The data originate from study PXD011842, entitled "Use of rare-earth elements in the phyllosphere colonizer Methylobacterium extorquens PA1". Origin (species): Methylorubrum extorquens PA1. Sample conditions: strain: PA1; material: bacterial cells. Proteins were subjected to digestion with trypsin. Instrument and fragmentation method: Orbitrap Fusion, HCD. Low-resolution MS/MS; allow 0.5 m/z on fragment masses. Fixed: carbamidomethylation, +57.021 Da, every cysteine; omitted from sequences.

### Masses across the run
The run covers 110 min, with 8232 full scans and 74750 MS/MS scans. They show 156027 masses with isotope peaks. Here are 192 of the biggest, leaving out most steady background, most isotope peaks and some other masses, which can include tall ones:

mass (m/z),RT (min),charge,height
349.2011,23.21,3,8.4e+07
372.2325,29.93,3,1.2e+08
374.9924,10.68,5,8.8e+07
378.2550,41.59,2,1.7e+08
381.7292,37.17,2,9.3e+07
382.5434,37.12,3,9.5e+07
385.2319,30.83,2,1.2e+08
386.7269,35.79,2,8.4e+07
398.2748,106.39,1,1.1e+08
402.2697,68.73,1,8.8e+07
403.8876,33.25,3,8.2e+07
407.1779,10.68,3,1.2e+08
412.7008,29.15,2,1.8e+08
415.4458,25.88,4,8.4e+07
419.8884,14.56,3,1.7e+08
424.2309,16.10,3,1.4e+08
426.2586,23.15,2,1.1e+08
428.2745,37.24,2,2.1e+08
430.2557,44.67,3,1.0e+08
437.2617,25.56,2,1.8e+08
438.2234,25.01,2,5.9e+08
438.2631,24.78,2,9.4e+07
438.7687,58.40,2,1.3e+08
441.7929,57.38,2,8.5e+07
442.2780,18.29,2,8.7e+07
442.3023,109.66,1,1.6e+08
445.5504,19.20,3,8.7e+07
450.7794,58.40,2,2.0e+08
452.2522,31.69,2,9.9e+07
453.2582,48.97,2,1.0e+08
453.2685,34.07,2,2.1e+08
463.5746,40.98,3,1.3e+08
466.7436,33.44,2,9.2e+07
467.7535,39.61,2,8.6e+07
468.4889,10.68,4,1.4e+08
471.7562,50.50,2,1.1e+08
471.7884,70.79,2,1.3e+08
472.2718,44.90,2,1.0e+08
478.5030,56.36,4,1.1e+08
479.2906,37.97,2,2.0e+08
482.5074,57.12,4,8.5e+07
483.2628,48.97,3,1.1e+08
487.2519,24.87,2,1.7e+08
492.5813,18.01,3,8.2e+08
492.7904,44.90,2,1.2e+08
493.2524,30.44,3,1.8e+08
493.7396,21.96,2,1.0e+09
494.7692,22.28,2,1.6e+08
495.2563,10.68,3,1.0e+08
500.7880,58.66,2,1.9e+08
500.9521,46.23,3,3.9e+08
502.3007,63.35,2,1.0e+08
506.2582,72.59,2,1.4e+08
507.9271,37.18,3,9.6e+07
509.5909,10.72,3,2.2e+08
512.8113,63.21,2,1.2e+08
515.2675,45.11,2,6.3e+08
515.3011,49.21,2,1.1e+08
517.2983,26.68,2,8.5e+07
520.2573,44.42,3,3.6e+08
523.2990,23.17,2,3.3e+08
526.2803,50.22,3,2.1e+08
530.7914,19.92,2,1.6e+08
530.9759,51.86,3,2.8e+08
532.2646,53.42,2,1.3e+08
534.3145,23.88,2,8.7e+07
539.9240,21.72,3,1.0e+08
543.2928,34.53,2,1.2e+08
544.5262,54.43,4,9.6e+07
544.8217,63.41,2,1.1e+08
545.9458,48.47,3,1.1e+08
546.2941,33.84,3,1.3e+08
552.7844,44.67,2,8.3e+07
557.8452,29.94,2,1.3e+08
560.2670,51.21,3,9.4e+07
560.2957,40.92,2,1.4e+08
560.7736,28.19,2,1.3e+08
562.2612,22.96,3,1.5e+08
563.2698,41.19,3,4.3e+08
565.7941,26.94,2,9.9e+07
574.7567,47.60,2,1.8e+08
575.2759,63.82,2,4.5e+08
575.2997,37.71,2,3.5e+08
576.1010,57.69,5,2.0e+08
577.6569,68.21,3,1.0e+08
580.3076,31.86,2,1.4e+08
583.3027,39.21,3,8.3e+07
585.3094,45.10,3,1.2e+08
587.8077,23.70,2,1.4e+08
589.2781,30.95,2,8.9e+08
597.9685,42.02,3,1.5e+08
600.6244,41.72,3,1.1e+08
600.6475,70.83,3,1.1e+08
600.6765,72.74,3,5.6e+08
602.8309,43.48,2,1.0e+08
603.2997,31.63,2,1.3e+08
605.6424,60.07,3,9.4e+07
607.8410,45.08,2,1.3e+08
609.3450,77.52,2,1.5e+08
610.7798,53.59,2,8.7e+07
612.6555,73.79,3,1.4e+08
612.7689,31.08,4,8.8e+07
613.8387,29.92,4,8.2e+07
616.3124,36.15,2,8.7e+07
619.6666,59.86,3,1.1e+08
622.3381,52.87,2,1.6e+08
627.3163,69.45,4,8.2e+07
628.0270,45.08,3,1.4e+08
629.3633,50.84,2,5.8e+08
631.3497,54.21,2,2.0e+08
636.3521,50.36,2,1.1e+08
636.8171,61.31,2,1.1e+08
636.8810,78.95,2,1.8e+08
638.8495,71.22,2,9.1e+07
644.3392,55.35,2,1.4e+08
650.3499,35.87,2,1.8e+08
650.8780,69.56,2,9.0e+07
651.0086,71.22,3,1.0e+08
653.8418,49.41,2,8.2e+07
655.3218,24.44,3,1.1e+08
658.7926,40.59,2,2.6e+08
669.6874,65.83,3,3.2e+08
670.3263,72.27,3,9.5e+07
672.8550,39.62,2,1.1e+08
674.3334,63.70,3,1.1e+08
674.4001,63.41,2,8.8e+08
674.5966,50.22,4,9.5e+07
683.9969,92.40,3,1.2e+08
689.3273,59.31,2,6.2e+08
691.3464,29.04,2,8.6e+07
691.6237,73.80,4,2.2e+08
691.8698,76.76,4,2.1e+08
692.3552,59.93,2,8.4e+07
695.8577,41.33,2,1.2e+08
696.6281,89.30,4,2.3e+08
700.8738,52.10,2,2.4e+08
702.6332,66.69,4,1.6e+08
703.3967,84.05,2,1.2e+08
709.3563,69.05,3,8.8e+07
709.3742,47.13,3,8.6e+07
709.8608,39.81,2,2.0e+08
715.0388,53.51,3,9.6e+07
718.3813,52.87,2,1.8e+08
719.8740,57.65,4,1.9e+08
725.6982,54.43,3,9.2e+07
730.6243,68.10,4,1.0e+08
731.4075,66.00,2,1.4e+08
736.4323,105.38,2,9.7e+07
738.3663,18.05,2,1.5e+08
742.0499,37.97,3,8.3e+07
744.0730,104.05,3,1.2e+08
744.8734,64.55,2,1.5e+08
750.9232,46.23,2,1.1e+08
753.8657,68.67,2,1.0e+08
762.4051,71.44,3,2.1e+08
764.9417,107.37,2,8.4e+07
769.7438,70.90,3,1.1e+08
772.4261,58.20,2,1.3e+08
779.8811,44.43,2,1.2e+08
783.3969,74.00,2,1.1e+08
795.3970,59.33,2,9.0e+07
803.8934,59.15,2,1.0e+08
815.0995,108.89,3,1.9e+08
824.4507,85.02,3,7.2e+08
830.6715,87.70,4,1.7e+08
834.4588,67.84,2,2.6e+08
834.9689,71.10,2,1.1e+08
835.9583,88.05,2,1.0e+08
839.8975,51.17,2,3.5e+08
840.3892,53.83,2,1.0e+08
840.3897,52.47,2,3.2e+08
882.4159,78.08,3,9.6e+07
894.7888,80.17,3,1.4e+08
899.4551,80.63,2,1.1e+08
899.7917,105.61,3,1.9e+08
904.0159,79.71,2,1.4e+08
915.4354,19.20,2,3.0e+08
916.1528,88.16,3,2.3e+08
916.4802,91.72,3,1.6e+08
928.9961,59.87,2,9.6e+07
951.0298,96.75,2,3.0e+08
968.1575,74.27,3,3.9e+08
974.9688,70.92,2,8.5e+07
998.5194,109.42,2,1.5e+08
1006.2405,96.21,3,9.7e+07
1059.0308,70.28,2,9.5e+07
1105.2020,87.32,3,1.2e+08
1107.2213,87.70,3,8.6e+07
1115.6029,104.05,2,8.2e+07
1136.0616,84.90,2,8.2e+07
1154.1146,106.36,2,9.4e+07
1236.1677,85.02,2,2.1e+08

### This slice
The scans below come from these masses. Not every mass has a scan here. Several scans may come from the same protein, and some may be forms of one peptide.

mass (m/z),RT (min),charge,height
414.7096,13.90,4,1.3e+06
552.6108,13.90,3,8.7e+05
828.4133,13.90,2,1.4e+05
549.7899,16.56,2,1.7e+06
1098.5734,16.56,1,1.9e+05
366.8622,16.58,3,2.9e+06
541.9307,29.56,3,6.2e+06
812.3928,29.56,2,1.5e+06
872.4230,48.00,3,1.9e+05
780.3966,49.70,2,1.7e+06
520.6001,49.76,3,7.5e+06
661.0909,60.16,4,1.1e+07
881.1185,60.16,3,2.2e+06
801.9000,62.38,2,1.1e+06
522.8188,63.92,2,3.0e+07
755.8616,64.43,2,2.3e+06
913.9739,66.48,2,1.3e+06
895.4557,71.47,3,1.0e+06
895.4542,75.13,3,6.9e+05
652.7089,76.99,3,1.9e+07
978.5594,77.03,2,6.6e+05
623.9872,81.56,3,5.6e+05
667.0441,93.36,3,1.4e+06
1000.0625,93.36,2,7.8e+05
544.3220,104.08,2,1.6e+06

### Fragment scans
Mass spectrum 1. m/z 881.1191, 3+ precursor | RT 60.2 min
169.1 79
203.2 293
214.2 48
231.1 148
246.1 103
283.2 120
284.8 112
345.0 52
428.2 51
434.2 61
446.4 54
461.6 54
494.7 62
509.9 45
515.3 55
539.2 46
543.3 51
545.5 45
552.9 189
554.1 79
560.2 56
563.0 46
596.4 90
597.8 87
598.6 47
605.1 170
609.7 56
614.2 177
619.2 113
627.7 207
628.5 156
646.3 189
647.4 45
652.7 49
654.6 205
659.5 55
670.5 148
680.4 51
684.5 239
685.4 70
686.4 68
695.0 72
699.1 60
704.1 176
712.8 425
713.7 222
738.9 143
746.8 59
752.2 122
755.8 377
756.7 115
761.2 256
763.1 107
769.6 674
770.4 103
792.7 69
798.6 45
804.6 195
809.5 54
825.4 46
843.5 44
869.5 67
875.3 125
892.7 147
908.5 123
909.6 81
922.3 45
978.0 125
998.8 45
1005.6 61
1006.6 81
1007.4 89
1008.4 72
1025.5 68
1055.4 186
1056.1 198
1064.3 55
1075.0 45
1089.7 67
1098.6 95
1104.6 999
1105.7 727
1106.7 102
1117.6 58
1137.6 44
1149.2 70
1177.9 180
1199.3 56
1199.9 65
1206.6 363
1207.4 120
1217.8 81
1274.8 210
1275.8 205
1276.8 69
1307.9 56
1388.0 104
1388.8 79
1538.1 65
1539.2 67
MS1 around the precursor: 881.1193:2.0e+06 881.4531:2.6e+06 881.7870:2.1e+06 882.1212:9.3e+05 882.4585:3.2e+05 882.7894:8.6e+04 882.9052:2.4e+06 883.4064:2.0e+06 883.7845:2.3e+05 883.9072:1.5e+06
Labelled peaks:
m/z 203.2: a2
m/z 231.1: b2
m/z 246.1: y2
m/z 345.0: b4
m/z 515.3: b6-H2O
m/z 545.5: y5
m/z 552.9: y10++
m/z 627.7: b14++ or b20+++
m/z 646.3: y6
m/z 647.4: y6 M+1
m/z 684.5: b15++
m/z 704.1: b16-H2O++ or y21+++
m/z 712.8: b16++
m/z 763.1: y14++
m/z 769.6: b17++
m/z 804.6: y25+++ or y15-H2O++
m/z 875.3: precursor-H2O+++
m/z 908.5: y8
m/z 909.6: y8 M+1
m/z 978.0: y19++
m/z 1006.6: y20++
m/z 1007.4: y9
m/z 1008.4: y9 M+1
m/z 1055.4: y21++
m/z 1098.6: y22++ or b23++
m/z 1104.6: y10
m/z 1105.7: y10 M+1
m/z 1117.6: b13
m/z 1149.2: y23++
m/z 1177.9: y24++
m/z 1206.6: y25++
m/z 1217.8: y11
m/z 1274.8: y12
m/z 1275.8: y12 M+1
m/z 1388.0: y13
m/z 1388.8: y13 M+1
Sequence: MVGGTSPGKGGSTHLGLPVFDTVAEAR (confident)

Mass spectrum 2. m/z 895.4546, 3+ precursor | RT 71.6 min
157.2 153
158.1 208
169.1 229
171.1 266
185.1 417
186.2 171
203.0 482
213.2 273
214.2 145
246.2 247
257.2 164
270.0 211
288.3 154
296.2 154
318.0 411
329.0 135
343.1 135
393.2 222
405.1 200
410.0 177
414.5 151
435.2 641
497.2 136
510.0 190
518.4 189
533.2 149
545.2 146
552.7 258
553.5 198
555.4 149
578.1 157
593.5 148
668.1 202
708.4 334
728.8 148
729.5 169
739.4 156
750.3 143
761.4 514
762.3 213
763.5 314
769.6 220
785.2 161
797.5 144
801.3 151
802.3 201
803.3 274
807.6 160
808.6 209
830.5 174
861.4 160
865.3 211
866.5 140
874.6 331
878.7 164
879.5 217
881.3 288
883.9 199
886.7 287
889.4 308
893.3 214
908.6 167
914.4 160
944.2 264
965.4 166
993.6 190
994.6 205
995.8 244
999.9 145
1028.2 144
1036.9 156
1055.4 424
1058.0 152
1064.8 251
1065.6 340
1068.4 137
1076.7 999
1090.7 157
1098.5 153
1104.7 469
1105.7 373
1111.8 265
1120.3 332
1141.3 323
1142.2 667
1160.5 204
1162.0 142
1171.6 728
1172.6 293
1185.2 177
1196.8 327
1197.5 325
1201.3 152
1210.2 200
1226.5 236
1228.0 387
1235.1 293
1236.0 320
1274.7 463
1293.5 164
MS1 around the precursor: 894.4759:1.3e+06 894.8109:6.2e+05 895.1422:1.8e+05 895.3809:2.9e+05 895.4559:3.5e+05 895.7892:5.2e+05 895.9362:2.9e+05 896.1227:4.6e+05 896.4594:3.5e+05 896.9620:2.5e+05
Compared with scan 1, the neutral mass is about 43.01 Da heavier. The peaks in common include scan 1's y2, y5, y8, y10 and y12. Moved by the same mass, divided by the ion's charge: scan 1's b13 to 1160.5, y19++ to 999.9, y20++ to 1028.2, y21++ to 1076.7, y25++ to 1228.0.
Labelled peaks:
m/z 157.2: y1-H2O
m/z 158.1: y1-NH3
m/z 203.0: a2
m/z 213.2: b2-H2O
m/z 246.2: y2
m/z 288.3: b3
m/z 533.2: b6
m/z 545.2: y5
m/z 761.4: y7
m/z 762.3: y7 M+1
m/z 889.4: b19++
m/z 908.6: y8
m/z 914.4: y18++
m/z 999.9: y19++
m/z 1028.2: y20++
m/z 1076.7: y21++
m/z 1104.7: y10
m/z 1105.7: y10 M+1
m/z 1120.3: y22++ or b23++
m/z 1160.5: b13
m/z 1228.0: y25++
m/z 1274.7: y12
Sequence: MVGGTSPGK(carb)GGSTHLGLPVFDTVAEAR (probable)

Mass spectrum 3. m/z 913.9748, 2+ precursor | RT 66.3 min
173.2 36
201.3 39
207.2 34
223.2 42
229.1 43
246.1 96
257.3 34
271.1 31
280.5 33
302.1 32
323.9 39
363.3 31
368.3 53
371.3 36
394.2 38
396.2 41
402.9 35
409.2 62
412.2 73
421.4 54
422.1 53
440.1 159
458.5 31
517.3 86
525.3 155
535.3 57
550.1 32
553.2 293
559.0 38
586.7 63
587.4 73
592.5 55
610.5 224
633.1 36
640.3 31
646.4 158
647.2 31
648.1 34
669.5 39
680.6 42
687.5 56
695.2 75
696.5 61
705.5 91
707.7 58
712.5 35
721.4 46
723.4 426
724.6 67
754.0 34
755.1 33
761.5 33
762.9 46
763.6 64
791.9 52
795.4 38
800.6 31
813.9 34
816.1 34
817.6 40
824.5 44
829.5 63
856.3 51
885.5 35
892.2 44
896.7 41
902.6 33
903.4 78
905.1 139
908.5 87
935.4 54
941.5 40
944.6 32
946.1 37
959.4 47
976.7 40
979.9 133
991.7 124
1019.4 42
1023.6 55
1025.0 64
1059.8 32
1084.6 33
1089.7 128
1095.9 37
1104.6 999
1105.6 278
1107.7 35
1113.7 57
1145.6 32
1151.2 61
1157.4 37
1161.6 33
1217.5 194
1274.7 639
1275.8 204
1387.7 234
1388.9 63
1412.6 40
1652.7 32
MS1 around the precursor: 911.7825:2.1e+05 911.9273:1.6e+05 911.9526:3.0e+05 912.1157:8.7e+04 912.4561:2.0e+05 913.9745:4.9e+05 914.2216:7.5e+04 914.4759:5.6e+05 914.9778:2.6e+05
Compared with scan 1, the neutral mass is about 814.40 Da lighter. Shared peaks include that scan's y2, y6, y8, y10, y11, y12, y13 and y14++.
Labelled peaks:
m/z 246.1: y2
m/z 412.2: a5
m/z 422.1: b5-H2O
m/z 440.1: b5
m/z 525.3: a6
m/z 535.3: b6-H2O
m/z 553.2: b6
m/z 646.4: y6
m/z 647.2: y6 M+1
m/z 705.5: b8-H2O
m/z 723.4: b8
m/z 761.5: y7
m/z 762.9: y14++
m/z 885.5: y17++
m/z 905.1: precursor-H2O++
m/z 908.5: y8
m/z 1104.6: y10
m/z 1105.6: y10 M+1
m/z 1217.5: y11
m/z 1274.7: y12
m/z 1275.8: y12 M+1
m/z 1387.7: y13
m/z 1388.9: y13 M+1
Sequence: GGSTHLGLPVFDTVAEAR (confident)

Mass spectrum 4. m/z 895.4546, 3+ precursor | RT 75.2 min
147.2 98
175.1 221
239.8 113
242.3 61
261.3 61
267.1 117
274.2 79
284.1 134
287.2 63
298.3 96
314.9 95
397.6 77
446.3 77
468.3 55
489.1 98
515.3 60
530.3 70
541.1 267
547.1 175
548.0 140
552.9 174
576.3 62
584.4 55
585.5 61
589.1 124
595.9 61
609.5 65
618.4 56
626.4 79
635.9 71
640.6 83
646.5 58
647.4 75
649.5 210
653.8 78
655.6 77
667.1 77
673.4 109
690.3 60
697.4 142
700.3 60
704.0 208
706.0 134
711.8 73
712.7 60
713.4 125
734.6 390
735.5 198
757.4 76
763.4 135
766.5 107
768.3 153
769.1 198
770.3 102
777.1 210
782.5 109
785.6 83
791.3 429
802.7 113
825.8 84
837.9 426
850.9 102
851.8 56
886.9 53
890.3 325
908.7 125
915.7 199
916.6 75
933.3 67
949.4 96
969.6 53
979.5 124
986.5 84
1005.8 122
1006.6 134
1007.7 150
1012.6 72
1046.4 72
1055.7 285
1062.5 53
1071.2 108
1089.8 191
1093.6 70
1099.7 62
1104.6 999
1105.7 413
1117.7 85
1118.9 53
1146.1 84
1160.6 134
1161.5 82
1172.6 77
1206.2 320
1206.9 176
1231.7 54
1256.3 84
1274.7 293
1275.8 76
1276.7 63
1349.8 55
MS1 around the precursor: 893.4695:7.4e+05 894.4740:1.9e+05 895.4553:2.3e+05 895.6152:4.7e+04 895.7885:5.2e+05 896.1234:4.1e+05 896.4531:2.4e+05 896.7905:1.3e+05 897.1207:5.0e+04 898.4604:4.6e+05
Same precursor as scan 2, but 4 min later. A modification may sit on another residue here, which would move the fragments between the two sites. The peaks in common include scan 2's b13, y10 and y12.
Labelled peaks:
m/z 175.1: y1 or b1
m/z 274.2: b2
m/z 446.3: y4
m/z 530.3: b12++
m/z 552.9: y10++
m/z 576.3: b6
m/z 646.5: y6
m/z 649.5: b14++
m/z 673.4: b7
m/z 704.0: y21+++
m/z 706.0: b15++
m/z 734.6: b16++
m/z 763.4: y14++
m/z 766.5: y23+++
m/z 785.6: y24+++
m/z 791.3: b17++
m/z 1006.6: y20++
m/z 1007.7: y9
m/z 1089.8: y22-H2O++
m/z 1104.6: y10
m/z 1105.7: y10 M+1
m/z 1160.6: b13
m/z 1161.5: b13 M+1
m/z 1206.2: y25++
m/z 1274.7: y12
m/z 1275.8: y12 M+1
Sequence: (carb)-MVGGTSPGKGGSTHLGLPVFDTVAEAR (probable)

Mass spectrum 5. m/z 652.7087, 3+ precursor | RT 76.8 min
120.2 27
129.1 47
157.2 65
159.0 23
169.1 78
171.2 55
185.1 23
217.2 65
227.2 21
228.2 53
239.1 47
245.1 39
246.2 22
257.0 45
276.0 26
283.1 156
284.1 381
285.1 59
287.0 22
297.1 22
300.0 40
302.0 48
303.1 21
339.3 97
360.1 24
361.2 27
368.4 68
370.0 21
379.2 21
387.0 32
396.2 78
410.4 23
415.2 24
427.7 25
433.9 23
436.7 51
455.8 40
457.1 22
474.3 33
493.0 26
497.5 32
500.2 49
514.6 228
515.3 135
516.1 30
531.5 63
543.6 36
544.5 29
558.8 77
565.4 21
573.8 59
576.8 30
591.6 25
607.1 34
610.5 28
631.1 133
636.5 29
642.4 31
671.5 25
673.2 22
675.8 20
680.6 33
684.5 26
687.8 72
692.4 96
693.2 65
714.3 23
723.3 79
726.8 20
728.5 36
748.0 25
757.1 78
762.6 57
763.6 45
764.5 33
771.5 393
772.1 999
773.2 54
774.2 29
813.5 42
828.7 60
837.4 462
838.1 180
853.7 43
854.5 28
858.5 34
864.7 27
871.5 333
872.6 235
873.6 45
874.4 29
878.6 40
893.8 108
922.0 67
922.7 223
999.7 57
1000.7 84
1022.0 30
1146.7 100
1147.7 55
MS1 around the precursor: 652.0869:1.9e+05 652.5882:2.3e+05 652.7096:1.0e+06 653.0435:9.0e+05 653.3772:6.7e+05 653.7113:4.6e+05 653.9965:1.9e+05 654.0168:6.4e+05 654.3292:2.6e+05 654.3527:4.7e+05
Labelled peaks:
m/z 120.2: immonium F
m/z 171.2: b2
m/z 284.1: b3
m/z 361.2: y3
m/z 415.2: b4
m/z 474.3: y4
m/z 514.6: y15+++
m/z 531.5: y5
m/z 771.5: y15++
m/z 837.4: y16++
m/z 871.5: y9
m/z 872.6: y9 M+1
m/z 893.8: y17++
m/z 999.7: y10
m/z 1146.7: y11
m/z 1147.7: y11 M+1
Sequence: IGIMPANIFKPGSVGIVSR (confident)

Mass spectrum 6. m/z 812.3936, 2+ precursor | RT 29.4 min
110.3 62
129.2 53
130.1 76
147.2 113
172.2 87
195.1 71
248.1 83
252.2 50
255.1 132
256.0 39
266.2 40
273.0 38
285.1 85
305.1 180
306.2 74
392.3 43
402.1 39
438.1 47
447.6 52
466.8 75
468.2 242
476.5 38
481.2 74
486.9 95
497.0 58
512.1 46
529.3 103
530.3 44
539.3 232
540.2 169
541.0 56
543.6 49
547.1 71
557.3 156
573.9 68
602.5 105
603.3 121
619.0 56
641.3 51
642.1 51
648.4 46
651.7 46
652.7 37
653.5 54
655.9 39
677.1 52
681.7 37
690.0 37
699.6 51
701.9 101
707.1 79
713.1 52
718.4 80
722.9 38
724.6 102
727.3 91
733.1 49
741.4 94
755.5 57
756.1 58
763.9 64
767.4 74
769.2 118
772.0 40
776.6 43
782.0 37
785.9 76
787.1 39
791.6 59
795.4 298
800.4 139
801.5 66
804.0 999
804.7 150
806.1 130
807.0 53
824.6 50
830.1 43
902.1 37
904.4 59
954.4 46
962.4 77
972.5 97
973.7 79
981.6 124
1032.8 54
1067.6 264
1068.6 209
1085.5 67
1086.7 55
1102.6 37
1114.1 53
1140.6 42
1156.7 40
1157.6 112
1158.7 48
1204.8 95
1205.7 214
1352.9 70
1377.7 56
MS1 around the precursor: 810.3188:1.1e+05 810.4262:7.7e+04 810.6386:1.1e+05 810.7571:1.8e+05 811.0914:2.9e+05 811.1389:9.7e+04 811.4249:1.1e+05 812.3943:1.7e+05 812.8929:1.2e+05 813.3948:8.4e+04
Labelled peaks:
m/z 110.3: immonium H
m/z 129.2: y1-H2O
m/z 130.1: y1-NH3
m/z 147.2: y1
m/z 172.2: b2
m/z 248.1: y2
m/z 255.1: b3-H2O
m/z 305.1: y3
m/z 392.3: a4
m/z 402.1: b4-H2O
m/z 468.2: y4
m/z 486.9: b9++
m/z 529.3: a5
m/z 539.3: y5
m/z 557.3: b5
m/z 972.5: b9
m/z 1067.6: y10
m/z 1068.6: y10 M+1
m/z 1085.5: b10
m/z 1086.7: b10 M+1
m/z 1156.7: b11
m/z 1204.8: y11
Sequence: NGTFHSEQAIAYGTK (confident)

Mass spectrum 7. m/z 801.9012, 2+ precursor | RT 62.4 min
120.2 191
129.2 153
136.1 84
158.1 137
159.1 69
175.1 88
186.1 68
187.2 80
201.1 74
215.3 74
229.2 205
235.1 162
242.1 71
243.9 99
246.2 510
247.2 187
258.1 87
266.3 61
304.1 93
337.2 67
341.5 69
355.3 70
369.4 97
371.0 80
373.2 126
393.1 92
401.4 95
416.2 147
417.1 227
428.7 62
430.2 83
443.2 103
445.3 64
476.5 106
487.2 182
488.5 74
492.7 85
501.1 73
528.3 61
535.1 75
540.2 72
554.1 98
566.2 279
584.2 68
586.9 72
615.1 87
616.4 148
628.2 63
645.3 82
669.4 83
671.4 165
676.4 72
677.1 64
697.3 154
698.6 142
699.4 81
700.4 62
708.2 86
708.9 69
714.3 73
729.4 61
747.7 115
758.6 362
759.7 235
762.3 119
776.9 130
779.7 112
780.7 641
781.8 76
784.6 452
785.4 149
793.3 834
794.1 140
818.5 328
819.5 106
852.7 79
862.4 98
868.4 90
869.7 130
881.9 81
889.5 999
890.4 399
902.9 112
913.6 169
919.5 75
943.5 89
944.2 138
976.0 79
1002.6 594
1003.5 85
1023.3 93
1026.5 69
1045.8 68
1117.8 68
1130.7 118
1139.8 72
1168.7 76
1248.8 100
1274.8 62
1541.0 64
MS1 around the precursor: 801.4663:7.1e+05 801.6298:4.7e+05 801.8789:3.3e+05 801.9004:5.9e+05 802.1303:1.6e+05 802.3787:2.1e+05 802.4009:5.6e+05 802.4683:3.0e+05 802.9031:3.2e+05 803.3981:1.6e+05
Labelled peaks: nothing assigned
Sequence: not identified

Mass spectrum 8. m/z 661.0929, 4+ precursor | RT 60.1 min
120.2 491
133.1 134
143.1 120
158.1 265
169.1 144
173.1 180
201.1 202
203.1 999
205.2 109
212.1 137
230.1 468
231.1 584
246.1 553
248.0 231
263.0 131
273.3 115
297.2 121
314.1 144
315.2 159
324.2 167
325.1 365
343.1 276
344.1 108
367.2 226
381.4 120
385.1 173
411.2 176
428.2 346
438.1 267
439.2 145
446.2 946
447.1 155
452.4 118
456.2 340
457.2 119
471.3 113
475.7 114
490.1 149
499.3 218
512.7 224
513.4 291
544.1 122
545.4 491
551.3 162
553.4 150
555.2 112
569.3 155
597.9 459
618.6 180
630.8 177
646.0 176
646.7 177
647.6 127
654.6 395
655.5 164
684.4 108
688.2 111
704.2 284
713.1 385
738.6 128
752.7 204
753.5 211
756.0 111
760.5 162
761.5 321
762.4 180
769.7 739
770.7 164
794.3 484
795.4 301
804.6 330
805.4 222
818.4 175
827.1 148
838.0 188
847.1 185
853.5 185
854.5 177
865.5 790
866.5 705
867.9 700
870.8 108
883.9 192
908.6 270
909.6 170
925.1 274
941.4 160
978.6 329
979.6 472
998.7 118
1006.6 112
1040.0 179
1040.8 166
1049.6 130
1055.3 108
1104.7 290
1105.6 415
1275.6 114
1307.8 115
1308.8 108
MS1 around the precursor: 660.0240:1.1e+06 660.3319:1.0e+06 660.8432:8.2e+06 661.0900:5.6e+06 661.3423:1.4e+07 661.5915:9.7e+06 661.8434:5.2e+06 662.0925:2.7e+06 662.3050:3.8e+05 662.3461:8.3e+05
The same neutral mass as scan 1, in a different charge state and at about the same time. Shared peaks include scan 1's b2, b15++, b16++, b17++, y2, y5, y20++ and y21++.
Labelled peaks:
m/z 120.2: immonium F
m/z 158.1: y1-NH3
m/z 203.1: a2
m/z 231.1: b2
m/z 246.1: y2
m/z 273.3: y5++
m/z 428.2: b5-H2O or y4-H2O
m/z 446.2: y4 or b5
m/z 545.4: y5
m/z 684.4: b15++
m/z 713.1: b16++
m/z 761.5: y7
m/z 762.4: y7 M+1
m/z 769.7: b17++
m/z 804.6: y25+++ or y15-H2O++
m/z 867.9: b19++
m/z 941.4: b20++
m/z 998.7: b21++
m/z 1006.6: y20++
m/z 1040.0: b22-H2O++
m/z 1055.3: y21++
Sequence: MVGGTSPGKGGSTHLGLPVFDTVAEAR (confident)

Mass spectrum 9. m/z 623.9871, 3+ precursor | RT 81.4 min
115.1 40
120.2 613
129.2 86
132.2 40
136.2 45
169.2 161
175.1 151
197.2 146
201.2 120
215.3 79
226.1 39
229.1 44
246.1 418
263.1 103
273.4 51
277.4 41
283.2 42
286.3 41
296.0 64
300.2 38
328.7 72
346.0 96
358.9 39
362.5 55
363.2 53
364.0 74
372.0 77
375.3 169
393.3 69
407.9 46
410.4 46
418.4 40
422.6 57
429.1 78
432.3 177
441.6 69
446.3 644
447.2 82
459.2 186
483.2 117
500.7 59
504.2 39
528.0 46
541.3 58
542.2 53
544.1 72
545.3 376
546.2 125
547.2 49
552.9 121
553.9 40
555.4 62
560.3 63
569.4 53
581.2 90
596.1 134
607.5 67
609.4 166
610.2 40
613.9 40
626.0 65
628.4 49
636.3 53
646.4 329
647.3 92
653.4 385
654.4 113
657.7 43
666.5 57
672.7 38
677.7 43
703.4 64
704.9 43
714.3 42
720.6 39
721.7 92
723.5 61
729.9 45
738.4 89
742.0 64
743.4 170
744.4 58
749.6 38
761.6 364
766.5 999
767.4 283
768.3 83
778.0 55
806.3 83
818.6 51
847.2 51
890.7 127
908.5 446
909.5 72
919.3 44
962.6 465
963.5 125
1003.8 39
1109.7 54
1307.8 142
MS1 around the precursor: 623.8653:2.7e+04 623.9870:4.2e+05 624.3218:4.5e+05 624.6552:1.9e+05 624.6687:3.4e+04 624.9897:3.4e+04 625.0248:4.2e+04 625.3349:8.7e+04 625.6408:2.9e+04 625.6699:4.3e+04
Labelled peaks:
m/z 120.2: immonium F
m/z 175.1: y1
m/z 246.1: y2
m/z 346.0: b4
m/z 375.3: y3
m/z 432.3: b9++
m/z 446.3: y4
m/z 447.2: y4 M+1
m/z 483.2: b5
m/z 545.3: y5
m/z 546.2: y5 M+1
m/z 552.9: y10++
m/z 555.4: b11++
m/z 596.1: b6
m/z 609.4: y11++
m/z 628.4: y6-H2O
m/z 646.4: y6
m/z 647.3: y6 M+1
m/z 653.4: b7
m/z 654.4: b7 M+1
m/z 738.4: a8
m/z 743.4: y7-H2O
m/z 761.6: y7
m/z 766.5: b8
m/z 767.4: b8 M+1
m/z 908.5: y8
m/z 909.5: y8 M+1
m/z 962.6: b10
m/z 963.5: b10 M+1
m/z 1109.7: b11
m/z 1307.8: b13-H2O
Sequence: (carb)-GGSTHLGLPVFDTVAEAR (possible)

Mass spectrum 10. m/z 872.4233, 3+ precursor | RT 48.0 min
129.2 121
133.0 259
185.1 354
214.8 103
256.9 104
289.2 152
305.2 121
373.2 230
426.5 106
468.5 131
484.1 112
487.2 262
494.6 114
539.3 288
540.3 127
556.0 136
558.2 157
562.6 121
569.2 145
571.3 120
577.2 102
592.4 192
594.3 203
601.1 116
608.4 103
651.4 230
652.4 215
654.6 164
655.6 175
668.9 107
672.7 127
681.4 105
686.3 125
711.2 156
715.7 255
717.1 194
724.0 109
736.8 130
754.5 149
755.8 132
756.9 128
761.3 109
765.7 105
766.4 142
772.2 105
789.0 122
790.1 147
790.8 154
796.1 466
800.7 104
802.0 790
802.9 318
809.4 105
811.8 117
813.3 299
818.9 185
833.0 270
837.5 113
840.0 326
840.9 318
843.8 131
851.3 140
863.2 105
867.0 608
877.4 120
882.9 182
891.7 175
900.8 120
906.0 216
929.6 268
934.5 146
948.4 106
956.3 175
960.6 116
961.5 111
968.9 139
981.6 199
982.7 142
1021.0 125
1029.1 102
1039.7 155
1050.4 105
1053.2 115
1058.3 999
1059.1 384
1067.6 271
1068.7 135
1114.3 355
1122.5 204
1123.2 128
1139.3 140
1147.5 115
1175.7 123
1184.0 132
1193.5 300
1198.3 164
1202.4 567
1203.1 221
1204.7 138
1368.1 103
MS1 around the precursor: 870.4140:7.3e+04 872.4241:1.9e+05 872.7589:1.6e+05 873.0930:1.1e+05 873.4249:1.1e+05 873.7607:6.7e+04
Against scan 6, this peptide measures about 991.48 Da heavier. Recurring here: scan 6's y3, y5, y10 and y11.
Labelled peaks:
m/z 185.1: a2
m/z 305.2: y3
m/z 373.2: b3
m/z 539.3: y5
m/z 558.2: b5
m/z 802.0: y22+++
m/z 851.3: y8
m/z 882.9: b16++
m/z 956.3: y18++
m/z 1058.3: y20++
m/z 1067.6: y10
m/z 1068.7: y10 M+1
m/z 1202.4: y22++
m/z 1204.7: y11
Sequence: VICQGFTGKN(deam)GTFHSEQAIAYGTK (confident)

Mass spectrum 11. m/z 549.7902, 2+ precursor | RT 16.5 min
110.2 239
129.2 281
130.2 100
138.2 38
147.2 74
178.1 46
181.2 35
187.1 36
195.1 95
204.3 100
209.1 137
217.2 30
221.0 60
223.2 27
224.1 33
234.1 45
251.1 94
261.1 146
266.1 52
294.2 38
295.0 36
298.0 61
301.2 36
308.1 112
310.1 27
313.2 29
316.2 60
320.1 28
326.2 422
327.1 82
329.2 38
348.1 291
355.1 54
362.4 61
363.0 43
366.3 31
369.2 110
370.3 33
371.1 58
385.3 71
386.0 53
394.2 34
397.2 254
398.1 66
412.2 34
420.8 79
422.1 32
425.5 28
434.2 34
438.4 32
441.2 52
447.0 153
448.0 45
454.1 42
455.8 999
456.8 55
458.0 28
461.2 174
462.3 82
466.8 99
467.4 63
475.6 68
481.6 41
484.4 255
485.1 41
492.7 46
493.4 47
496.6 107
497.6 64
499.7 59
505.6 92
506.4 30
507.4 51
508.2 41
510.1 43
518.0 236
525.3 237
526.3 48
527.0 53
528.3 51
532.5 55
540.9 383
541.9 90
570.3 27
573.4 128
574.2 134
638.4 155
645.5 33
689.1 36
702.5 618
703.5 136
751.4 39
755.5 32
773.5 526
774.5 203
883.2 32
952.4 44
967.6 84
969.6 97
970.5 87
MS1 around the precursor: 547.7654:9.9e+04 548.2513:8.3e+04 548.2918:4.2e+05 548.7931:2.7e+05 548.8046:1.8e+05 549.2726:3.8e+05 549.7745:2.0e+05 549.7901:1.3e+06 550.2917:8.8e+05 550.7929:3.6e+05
Labelled peaks:
m/z 110.2: immonium H
m/z 129.2: y1-H2O
m/z 147.2: y1
m/z 187.1: y2-NH3
m/z 261.1: y3
m/z 308.1: b3-H2O
m/z 326.2: b3
m/z 348.1: y4
m/z 369.2: a4
m/z 397.2: b4
m/z 398.1: b4 M+1
m/z 454.1: b5
m/z 455.8: y10++
m/z 461.2: y5
m/z 484.4: y11++
m/z 525.3: b6
m/z 526.3: b6 M+1
m/z 540.9: precursor-H2O++
m/z 574.2: y6
m/z 638.4: b7
m/z 645.5: y7
m/z 702.5: y8
m/z 703.5: y8 M+1
m/z 751.4: b8
m/z 755.5: y9-H2O
m/z 773.5: y9
m/z 774.5: y9 M+1
m/z 952.4: b11
m/z 967.6: y11
Sequence: MGHAGAIISGGK (confident)

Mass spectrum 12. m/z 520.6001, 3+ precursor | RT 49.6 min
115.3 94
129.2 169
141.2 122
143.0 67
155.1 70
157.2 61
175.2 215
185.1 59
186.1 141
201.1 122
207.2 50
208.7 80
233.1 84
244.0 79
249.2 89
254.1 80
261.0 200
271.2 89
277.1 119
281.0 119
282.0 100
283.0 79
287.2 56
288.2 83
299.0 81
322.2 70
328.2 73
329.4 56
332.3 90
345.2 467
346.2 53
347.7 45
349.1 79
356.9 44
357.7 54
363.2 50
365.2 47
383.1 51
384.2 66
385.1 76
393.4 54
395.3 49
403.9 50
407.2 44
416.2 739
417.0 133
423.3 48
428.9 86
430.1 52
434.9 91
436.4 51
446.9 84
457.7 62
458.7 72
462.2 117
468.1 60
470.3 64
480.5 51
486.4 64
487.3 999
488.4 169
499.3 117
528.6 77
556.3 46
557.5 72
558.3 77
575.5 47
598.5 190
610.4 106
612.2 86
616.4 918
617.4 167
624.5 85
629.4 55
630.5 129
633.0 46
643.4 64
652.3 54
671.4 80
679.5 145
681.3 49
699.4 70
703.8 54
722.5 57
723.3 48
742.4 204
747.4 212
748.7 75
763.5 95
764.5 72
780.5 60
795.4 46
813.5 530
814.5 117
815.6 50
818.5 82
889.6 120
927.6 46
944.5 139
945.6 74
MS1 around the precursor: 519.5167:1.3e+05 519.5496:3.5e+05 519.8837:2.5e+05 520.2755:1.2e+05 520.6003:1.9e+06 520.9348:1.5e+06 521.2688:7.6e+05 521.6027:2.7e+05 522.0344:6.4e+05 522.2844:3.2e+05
Labelled peaks:
m/z 175.2: y1
m/z 186.1: b3
m/z 208.7: y4++
m/z 271.2: y2-NH3
m/z 288.2: y2
m/z 328.2: y3-NH3
m/z 345.2: y3
m/z 407.2: b9++
m/z 416.2: y4
m/z 417.0: y4 M+1
m/z 430.1: b5
m/z 470.3: y5-NH3
m/z 487.3: y5
m/z 488.4: y5 M+1
m/z 558.3: b6
m/z 616.4: y6
m/z 617.4: y6 M+1
m/z 671.4: b7
m/z 742.4: b8
m/z 747.4: y7
m/z 795.4: b9-H2O
m/z 813.5: b9
m/z 814.5: b9 M+1
m/z 818.5: y8
m/z 889.6: y9
m/z 944.5: b10
m/z 945.6: b10 M+1
Sequence: GGAEDKIAAMEAAGIR (confident)

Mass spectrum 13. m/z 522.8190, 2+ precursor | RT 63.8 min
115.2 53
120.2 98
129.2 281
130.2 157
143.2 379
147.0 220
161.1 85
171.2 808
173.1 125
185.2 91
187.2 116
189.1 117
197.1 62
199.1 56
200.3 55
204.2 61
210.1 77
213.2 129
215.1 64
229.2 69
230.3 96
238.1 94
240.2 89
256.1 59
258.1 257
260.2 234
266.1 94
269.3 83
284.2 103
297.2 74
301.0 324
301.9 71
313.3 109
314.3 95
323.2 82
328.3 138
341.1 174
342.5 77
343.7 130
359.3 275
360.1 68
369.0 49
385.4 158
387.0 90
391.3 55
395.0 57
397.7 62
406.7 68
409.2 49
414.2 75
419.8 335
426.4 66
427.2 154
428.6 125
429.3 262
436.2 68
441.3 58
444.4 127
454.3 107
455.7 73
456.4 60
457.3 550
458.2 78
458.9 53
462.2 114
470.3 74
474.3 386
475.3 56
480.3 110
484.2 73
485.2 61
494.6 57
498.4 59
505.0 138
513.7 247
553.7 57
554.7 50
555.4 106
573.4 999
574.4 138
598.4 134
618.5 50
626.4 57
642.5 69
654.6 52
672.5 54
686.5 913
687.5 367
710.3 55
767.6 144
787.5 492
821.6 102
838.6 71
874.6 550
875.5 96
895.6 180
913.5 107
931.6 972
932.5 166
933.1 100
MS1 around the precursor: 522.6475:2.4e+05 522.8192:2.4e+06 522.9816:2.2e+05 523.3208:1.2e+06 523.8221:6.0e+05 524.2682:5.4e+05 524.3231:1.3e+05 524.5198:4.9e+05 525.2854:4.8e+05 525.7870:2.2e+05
Labelled peaks:
m/z 143.2: a2
m/z 147.0: y1
m/z 171.2: b2
m/z 240.2: b3-H2O
m/z 258.1: b3
m/z 260.2: y2
m/z 359.3: y3 or b4
m/z 454.3: b5-H2O
m/z 456.4: y4-H2O
m/z 457.3: y4-NH3 or y9-H2O++
m/z 474.3: y4
m/z 475.3: y4 M+1
m/z 513.7: precursor-H2O++
m/z 555.4: y5-H2O
m/z 573.4: y5
m/z 574.4: y5 M+1
m/z 686.5: y6
m/z 687.5: y6 M+1
m/z 767.6: b8-H2O
m/z 787.5: y7
m/z 874.6: y8
m/z 875.5: y8 M+1
m/z 931.6: y9
m/z 932.5: y9 M+1
Sequence: LGSTLVDVLK (confident)

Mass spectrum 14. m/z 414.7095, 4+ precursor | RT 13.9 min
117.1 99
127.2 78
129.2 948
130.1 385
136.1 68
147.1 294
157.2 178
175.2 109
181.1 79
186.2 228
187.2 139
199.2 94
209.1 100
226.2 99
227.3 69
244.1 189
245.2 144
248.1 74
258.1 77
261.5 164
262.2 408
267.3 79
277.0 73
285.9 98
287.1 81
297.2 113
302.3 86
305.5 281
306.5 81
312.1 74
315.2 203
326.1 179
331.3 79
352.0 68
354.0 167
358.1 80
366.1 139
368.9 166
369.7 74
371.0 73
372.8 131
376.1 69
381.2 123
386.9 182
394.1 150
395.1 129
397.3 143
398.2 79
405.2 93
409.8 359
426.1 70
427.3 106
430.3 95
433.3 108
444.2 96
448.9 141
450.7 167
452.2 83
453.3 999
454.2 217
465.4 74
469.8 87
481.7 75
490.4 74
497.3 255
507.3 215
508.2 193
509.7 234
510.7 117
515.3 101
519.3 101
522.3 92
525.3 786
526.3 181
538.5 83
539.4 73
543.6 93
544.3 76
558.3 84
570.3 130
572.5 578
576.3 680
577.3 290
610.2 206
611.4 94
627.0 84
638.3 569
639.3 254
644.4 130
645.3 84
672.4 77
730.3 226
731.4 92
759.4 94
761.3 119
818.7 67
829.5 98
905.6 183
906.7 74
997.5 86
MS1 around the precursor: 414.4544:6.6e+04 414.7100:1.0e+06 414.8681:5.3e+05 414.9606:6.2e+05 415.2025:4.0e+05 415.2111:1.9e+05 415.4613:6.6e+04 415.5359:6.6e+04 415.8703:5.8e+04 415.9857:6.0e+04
Against scan 11, this peptide measures about 557.24 Da heavier. Recurring here: scan 11's b3, b4, b6, b7 and y1.
Labelled peaks:
m/z 129.2: y1-H2O
m/z 147.1: y1
m/z 199.2: b4++
m/z 244.1: y2-H2O
m/z 262.2: y2
m/z 326.1: b3
m/z 376.1: b8++
m/z 381.2: y8++
m/z 397.3: b4
m/z 409.8: y9++
m/z 453.3: y10++
m/z 509.7: y11++
m/z 519.3: y5
m/z 525.3: b6
m/z 526.3: b6 M+1
m/z 558.3: y6-H2O
m/z 576.3: y6
m/z 577.3: y6 M+1
m/z 638.3: b7
m/z 639.3: b7 M+1
m/z 761.3: y8
Sequence: MGHAGAIISGGKGGAEDK (confident)

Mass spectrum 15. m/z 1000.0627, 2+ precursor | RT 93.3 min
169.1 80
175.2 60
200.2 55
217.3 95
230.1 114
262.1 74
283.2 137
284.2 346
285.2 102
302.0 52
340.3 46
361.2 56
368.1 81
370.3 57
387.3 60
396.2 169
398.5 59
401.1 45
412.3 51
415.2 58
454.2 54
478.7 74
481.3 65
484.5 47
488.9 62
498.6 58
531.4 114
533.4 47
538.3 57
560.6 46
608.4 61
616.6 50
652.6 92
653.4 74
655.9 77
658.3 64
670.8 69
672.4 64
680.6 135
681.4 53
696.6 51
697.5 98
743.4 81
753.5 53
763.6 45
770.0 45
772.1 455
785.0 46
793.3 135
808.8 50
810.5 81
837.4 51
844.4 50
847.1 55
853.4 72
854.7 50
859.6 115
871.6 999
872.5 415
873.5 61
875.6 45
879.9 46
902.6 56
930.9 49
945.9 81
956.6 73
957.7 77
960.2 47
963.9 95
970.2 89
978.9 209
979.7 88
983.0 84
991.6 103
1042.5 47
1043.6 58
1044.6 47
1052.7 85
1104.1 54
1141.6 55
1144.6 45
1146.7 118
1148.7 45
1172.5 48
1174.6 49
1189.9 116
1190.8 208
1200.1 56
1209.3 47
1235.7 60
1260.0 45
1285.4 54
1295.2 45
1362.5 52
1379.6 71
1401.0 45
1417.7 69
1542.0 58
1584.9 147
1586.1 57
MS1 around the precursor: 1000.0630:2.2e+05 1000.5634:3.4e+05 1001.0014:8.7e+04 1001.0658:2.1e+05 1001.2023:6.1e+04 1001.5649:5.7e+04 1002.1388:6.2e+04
Relative to scan 5, the neutral mass is about 43.01 Da heavier. The peaks in common include that scan's b3, y3, y5 and y9. Moved by the same mass, divided by the ion's charge: that scan's y11 to 1189.9, y15++ to 793.3.
Labelled peaks:
m/z 175.2: y1
m/z 262.1: y2
m/z 284.2: b3
m/z 361.2: y3
m/z 387.3: a4
m/z 531.4: y5
m/z 697.5: b7
m/z 793.3: y15++
m/z 810.5: b8
m/z 871.6: y9
m/z 872.5: y9 M+1
m/z 1189.9: y11
m/z 1584.9: y15
m/z 1586.1: y15 M+1
Sequence: IGIMPANIFK(carb)PGSVGIVSR (probable)

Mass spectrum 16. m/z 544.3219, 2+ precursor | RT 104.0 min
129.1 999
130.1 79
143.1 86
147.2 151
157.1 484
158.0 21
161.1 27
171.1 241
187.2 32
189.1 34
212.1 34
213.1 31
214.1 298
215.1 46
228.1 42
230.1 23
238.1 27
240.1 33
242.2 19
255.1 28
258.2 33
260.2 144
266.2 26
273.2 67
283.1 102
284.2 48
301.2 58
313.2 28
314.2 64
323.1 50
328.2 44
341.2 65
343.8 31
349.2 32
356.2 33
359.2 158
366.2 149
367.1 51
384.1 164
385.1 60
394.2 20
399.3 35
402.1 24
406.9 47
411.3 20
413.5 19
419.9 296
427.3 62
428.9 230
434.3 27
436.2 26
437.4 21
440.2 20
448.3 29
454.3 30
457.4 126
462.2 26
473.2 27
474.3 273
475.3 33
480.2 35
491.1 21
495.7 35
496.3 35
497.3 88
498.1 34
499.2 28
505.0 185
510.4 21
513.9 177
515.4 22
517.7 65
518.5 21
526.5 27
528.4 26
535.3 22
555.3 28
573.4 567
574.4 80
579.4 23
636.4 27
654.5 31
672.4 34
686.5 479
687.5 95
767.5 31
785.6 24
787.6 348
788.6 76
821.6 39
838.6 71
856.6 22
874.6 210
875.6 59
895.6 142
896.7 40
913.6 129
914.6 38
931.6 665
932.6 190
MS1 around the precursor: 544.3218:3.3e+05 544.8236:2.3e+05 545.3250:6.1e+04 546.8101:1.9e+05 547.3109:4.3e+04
Against scan 13, this peptide measures about 43.01 Da heavier. The peaks in common include that scan's y1, y2, y4, y5, y6, y7, y8 and y9. Moved by the same mass: scan 13's b2 to 214.1, b3 to 301.2.
Labelled peaks:
m/z 129.1: a1
m/z 147.2: y1
m/z 157.1: b1
m/z 214.1: b2
m/z 242.2: y2-H2O
m/z 260.2: y2
m/z 273.2: a3
m/z 283.1: b3-H2O
m/z 301.2: b3
m/z 359.2: y3
m/z 384.1: b4-H2O
m/z 385.1: b4-H2O M+1
m/z 428.9: y8-H2O++
m/z 457.4: y4-NH3 or y9-H2O++
m/z 474.3: y4
m/z 475.3: y4 M+1
m/z 497.3: b5-H2O
m/z 498.1: b5-H2O M+1
m/z 515.4: b5
m/z 573.4: y5
m/z 574.4: y5 M+1
m/z 686.5: y6
m/z 687.5: y6 M+1
m/z 787.6: y7
m/z 788.6: y7 M+1
m/z 856.6: y8-H2O
m/z 874.6: y8
m/z 875.6: y8 M+1
m/z 913.6: y9-H2O or a9
m/z 931.6: y9
m/z 932.6: y9 M+1
Sequence: (carb)-LGSTLVDVLK (probable)

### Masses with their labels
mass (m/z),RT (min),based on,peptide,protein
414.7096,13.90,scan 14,MGHAGAIISGGKGGAEDK,sucD
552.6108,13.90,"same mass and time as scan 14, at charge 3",MGHAGAIISGGKGGAEDK,sucD
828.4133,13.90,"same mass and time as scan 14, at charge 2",MGHAGAIISGGKGGAEDK,sucD
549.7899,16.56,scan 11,MGHAGAIISGGK,sucD
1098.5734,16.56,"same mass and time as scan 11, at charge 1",MGHAGAIISGGK,sucD
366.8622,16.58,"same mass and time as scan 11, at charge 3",MGHAGAIISGGK,sucD
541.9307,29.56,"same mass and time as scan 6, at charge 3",NGTFHSEQAIAYGTK,sucD
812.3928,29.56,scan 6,NGTFHSEQAIAYGTK,sucD
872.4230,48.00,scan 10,VICQGFTGKN(deam)GTFHSEQAIAYGTK,sucD
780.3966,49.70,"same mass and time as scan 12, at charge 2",GGAEDKIAAMEAAGIR,sucD
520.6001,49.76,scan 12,GGAEDKIAAMEAAGIR,sucD
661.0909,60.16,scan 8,MVGGTSPGKGGSTHLGLPVFDTVAEAR,sucD
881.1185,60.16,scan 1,MVGGTSPGKGGSTHLGLPVFDTVAEAR,sucD
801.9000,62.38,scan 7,unlabelled,-
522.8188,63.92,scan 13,LGSTLVDVLK,sucD
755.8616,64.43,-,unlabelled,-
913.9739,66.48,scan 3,GGSTHLGLPVFDTVAEAR,sucD
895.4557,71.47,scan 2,MVGGTSPGK(carb)GGSTHLGLPVFDTVAEAR,sucD
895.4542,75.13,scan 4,(carb)-MVGGTSPGKGGSTHLGLPVFDTVAEAR,sucD
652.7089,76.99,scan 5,IGIMPANIFKPGSVGIVSR,sucD
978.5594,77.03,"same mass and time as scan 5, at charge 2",IGIMPANIFKPGSVGIVSR,sucD
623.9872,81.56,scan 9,(carb)-GGSTHLGLPVFDTVAEAR (only a guess),"sucD, if the peptide is right"
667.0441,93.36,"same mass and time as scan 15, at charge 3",IGIMPANIFK(carb)PGSVGIVSR,sucD
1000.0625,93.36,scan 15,IGIMPANIFK(carb)PGSVGIVSR,sucD
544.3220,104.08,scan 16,(carb)-LGSTLVDVLK,sucD

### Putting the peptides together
- Scans 1, 2, 3, 4, 5, 6, 8, 10, 11, 12, 13, 14, 15 and 16: 9 peptides of Succinate--CoA ligase [ADP-forming] subunit alpha (sucD, A0AAX3WME1, Methylorubrum extorquens). These scans cover residues 11-61, 135-153, 249-276 and 284-293 of its 295 residues. Scan 9 may belong here too.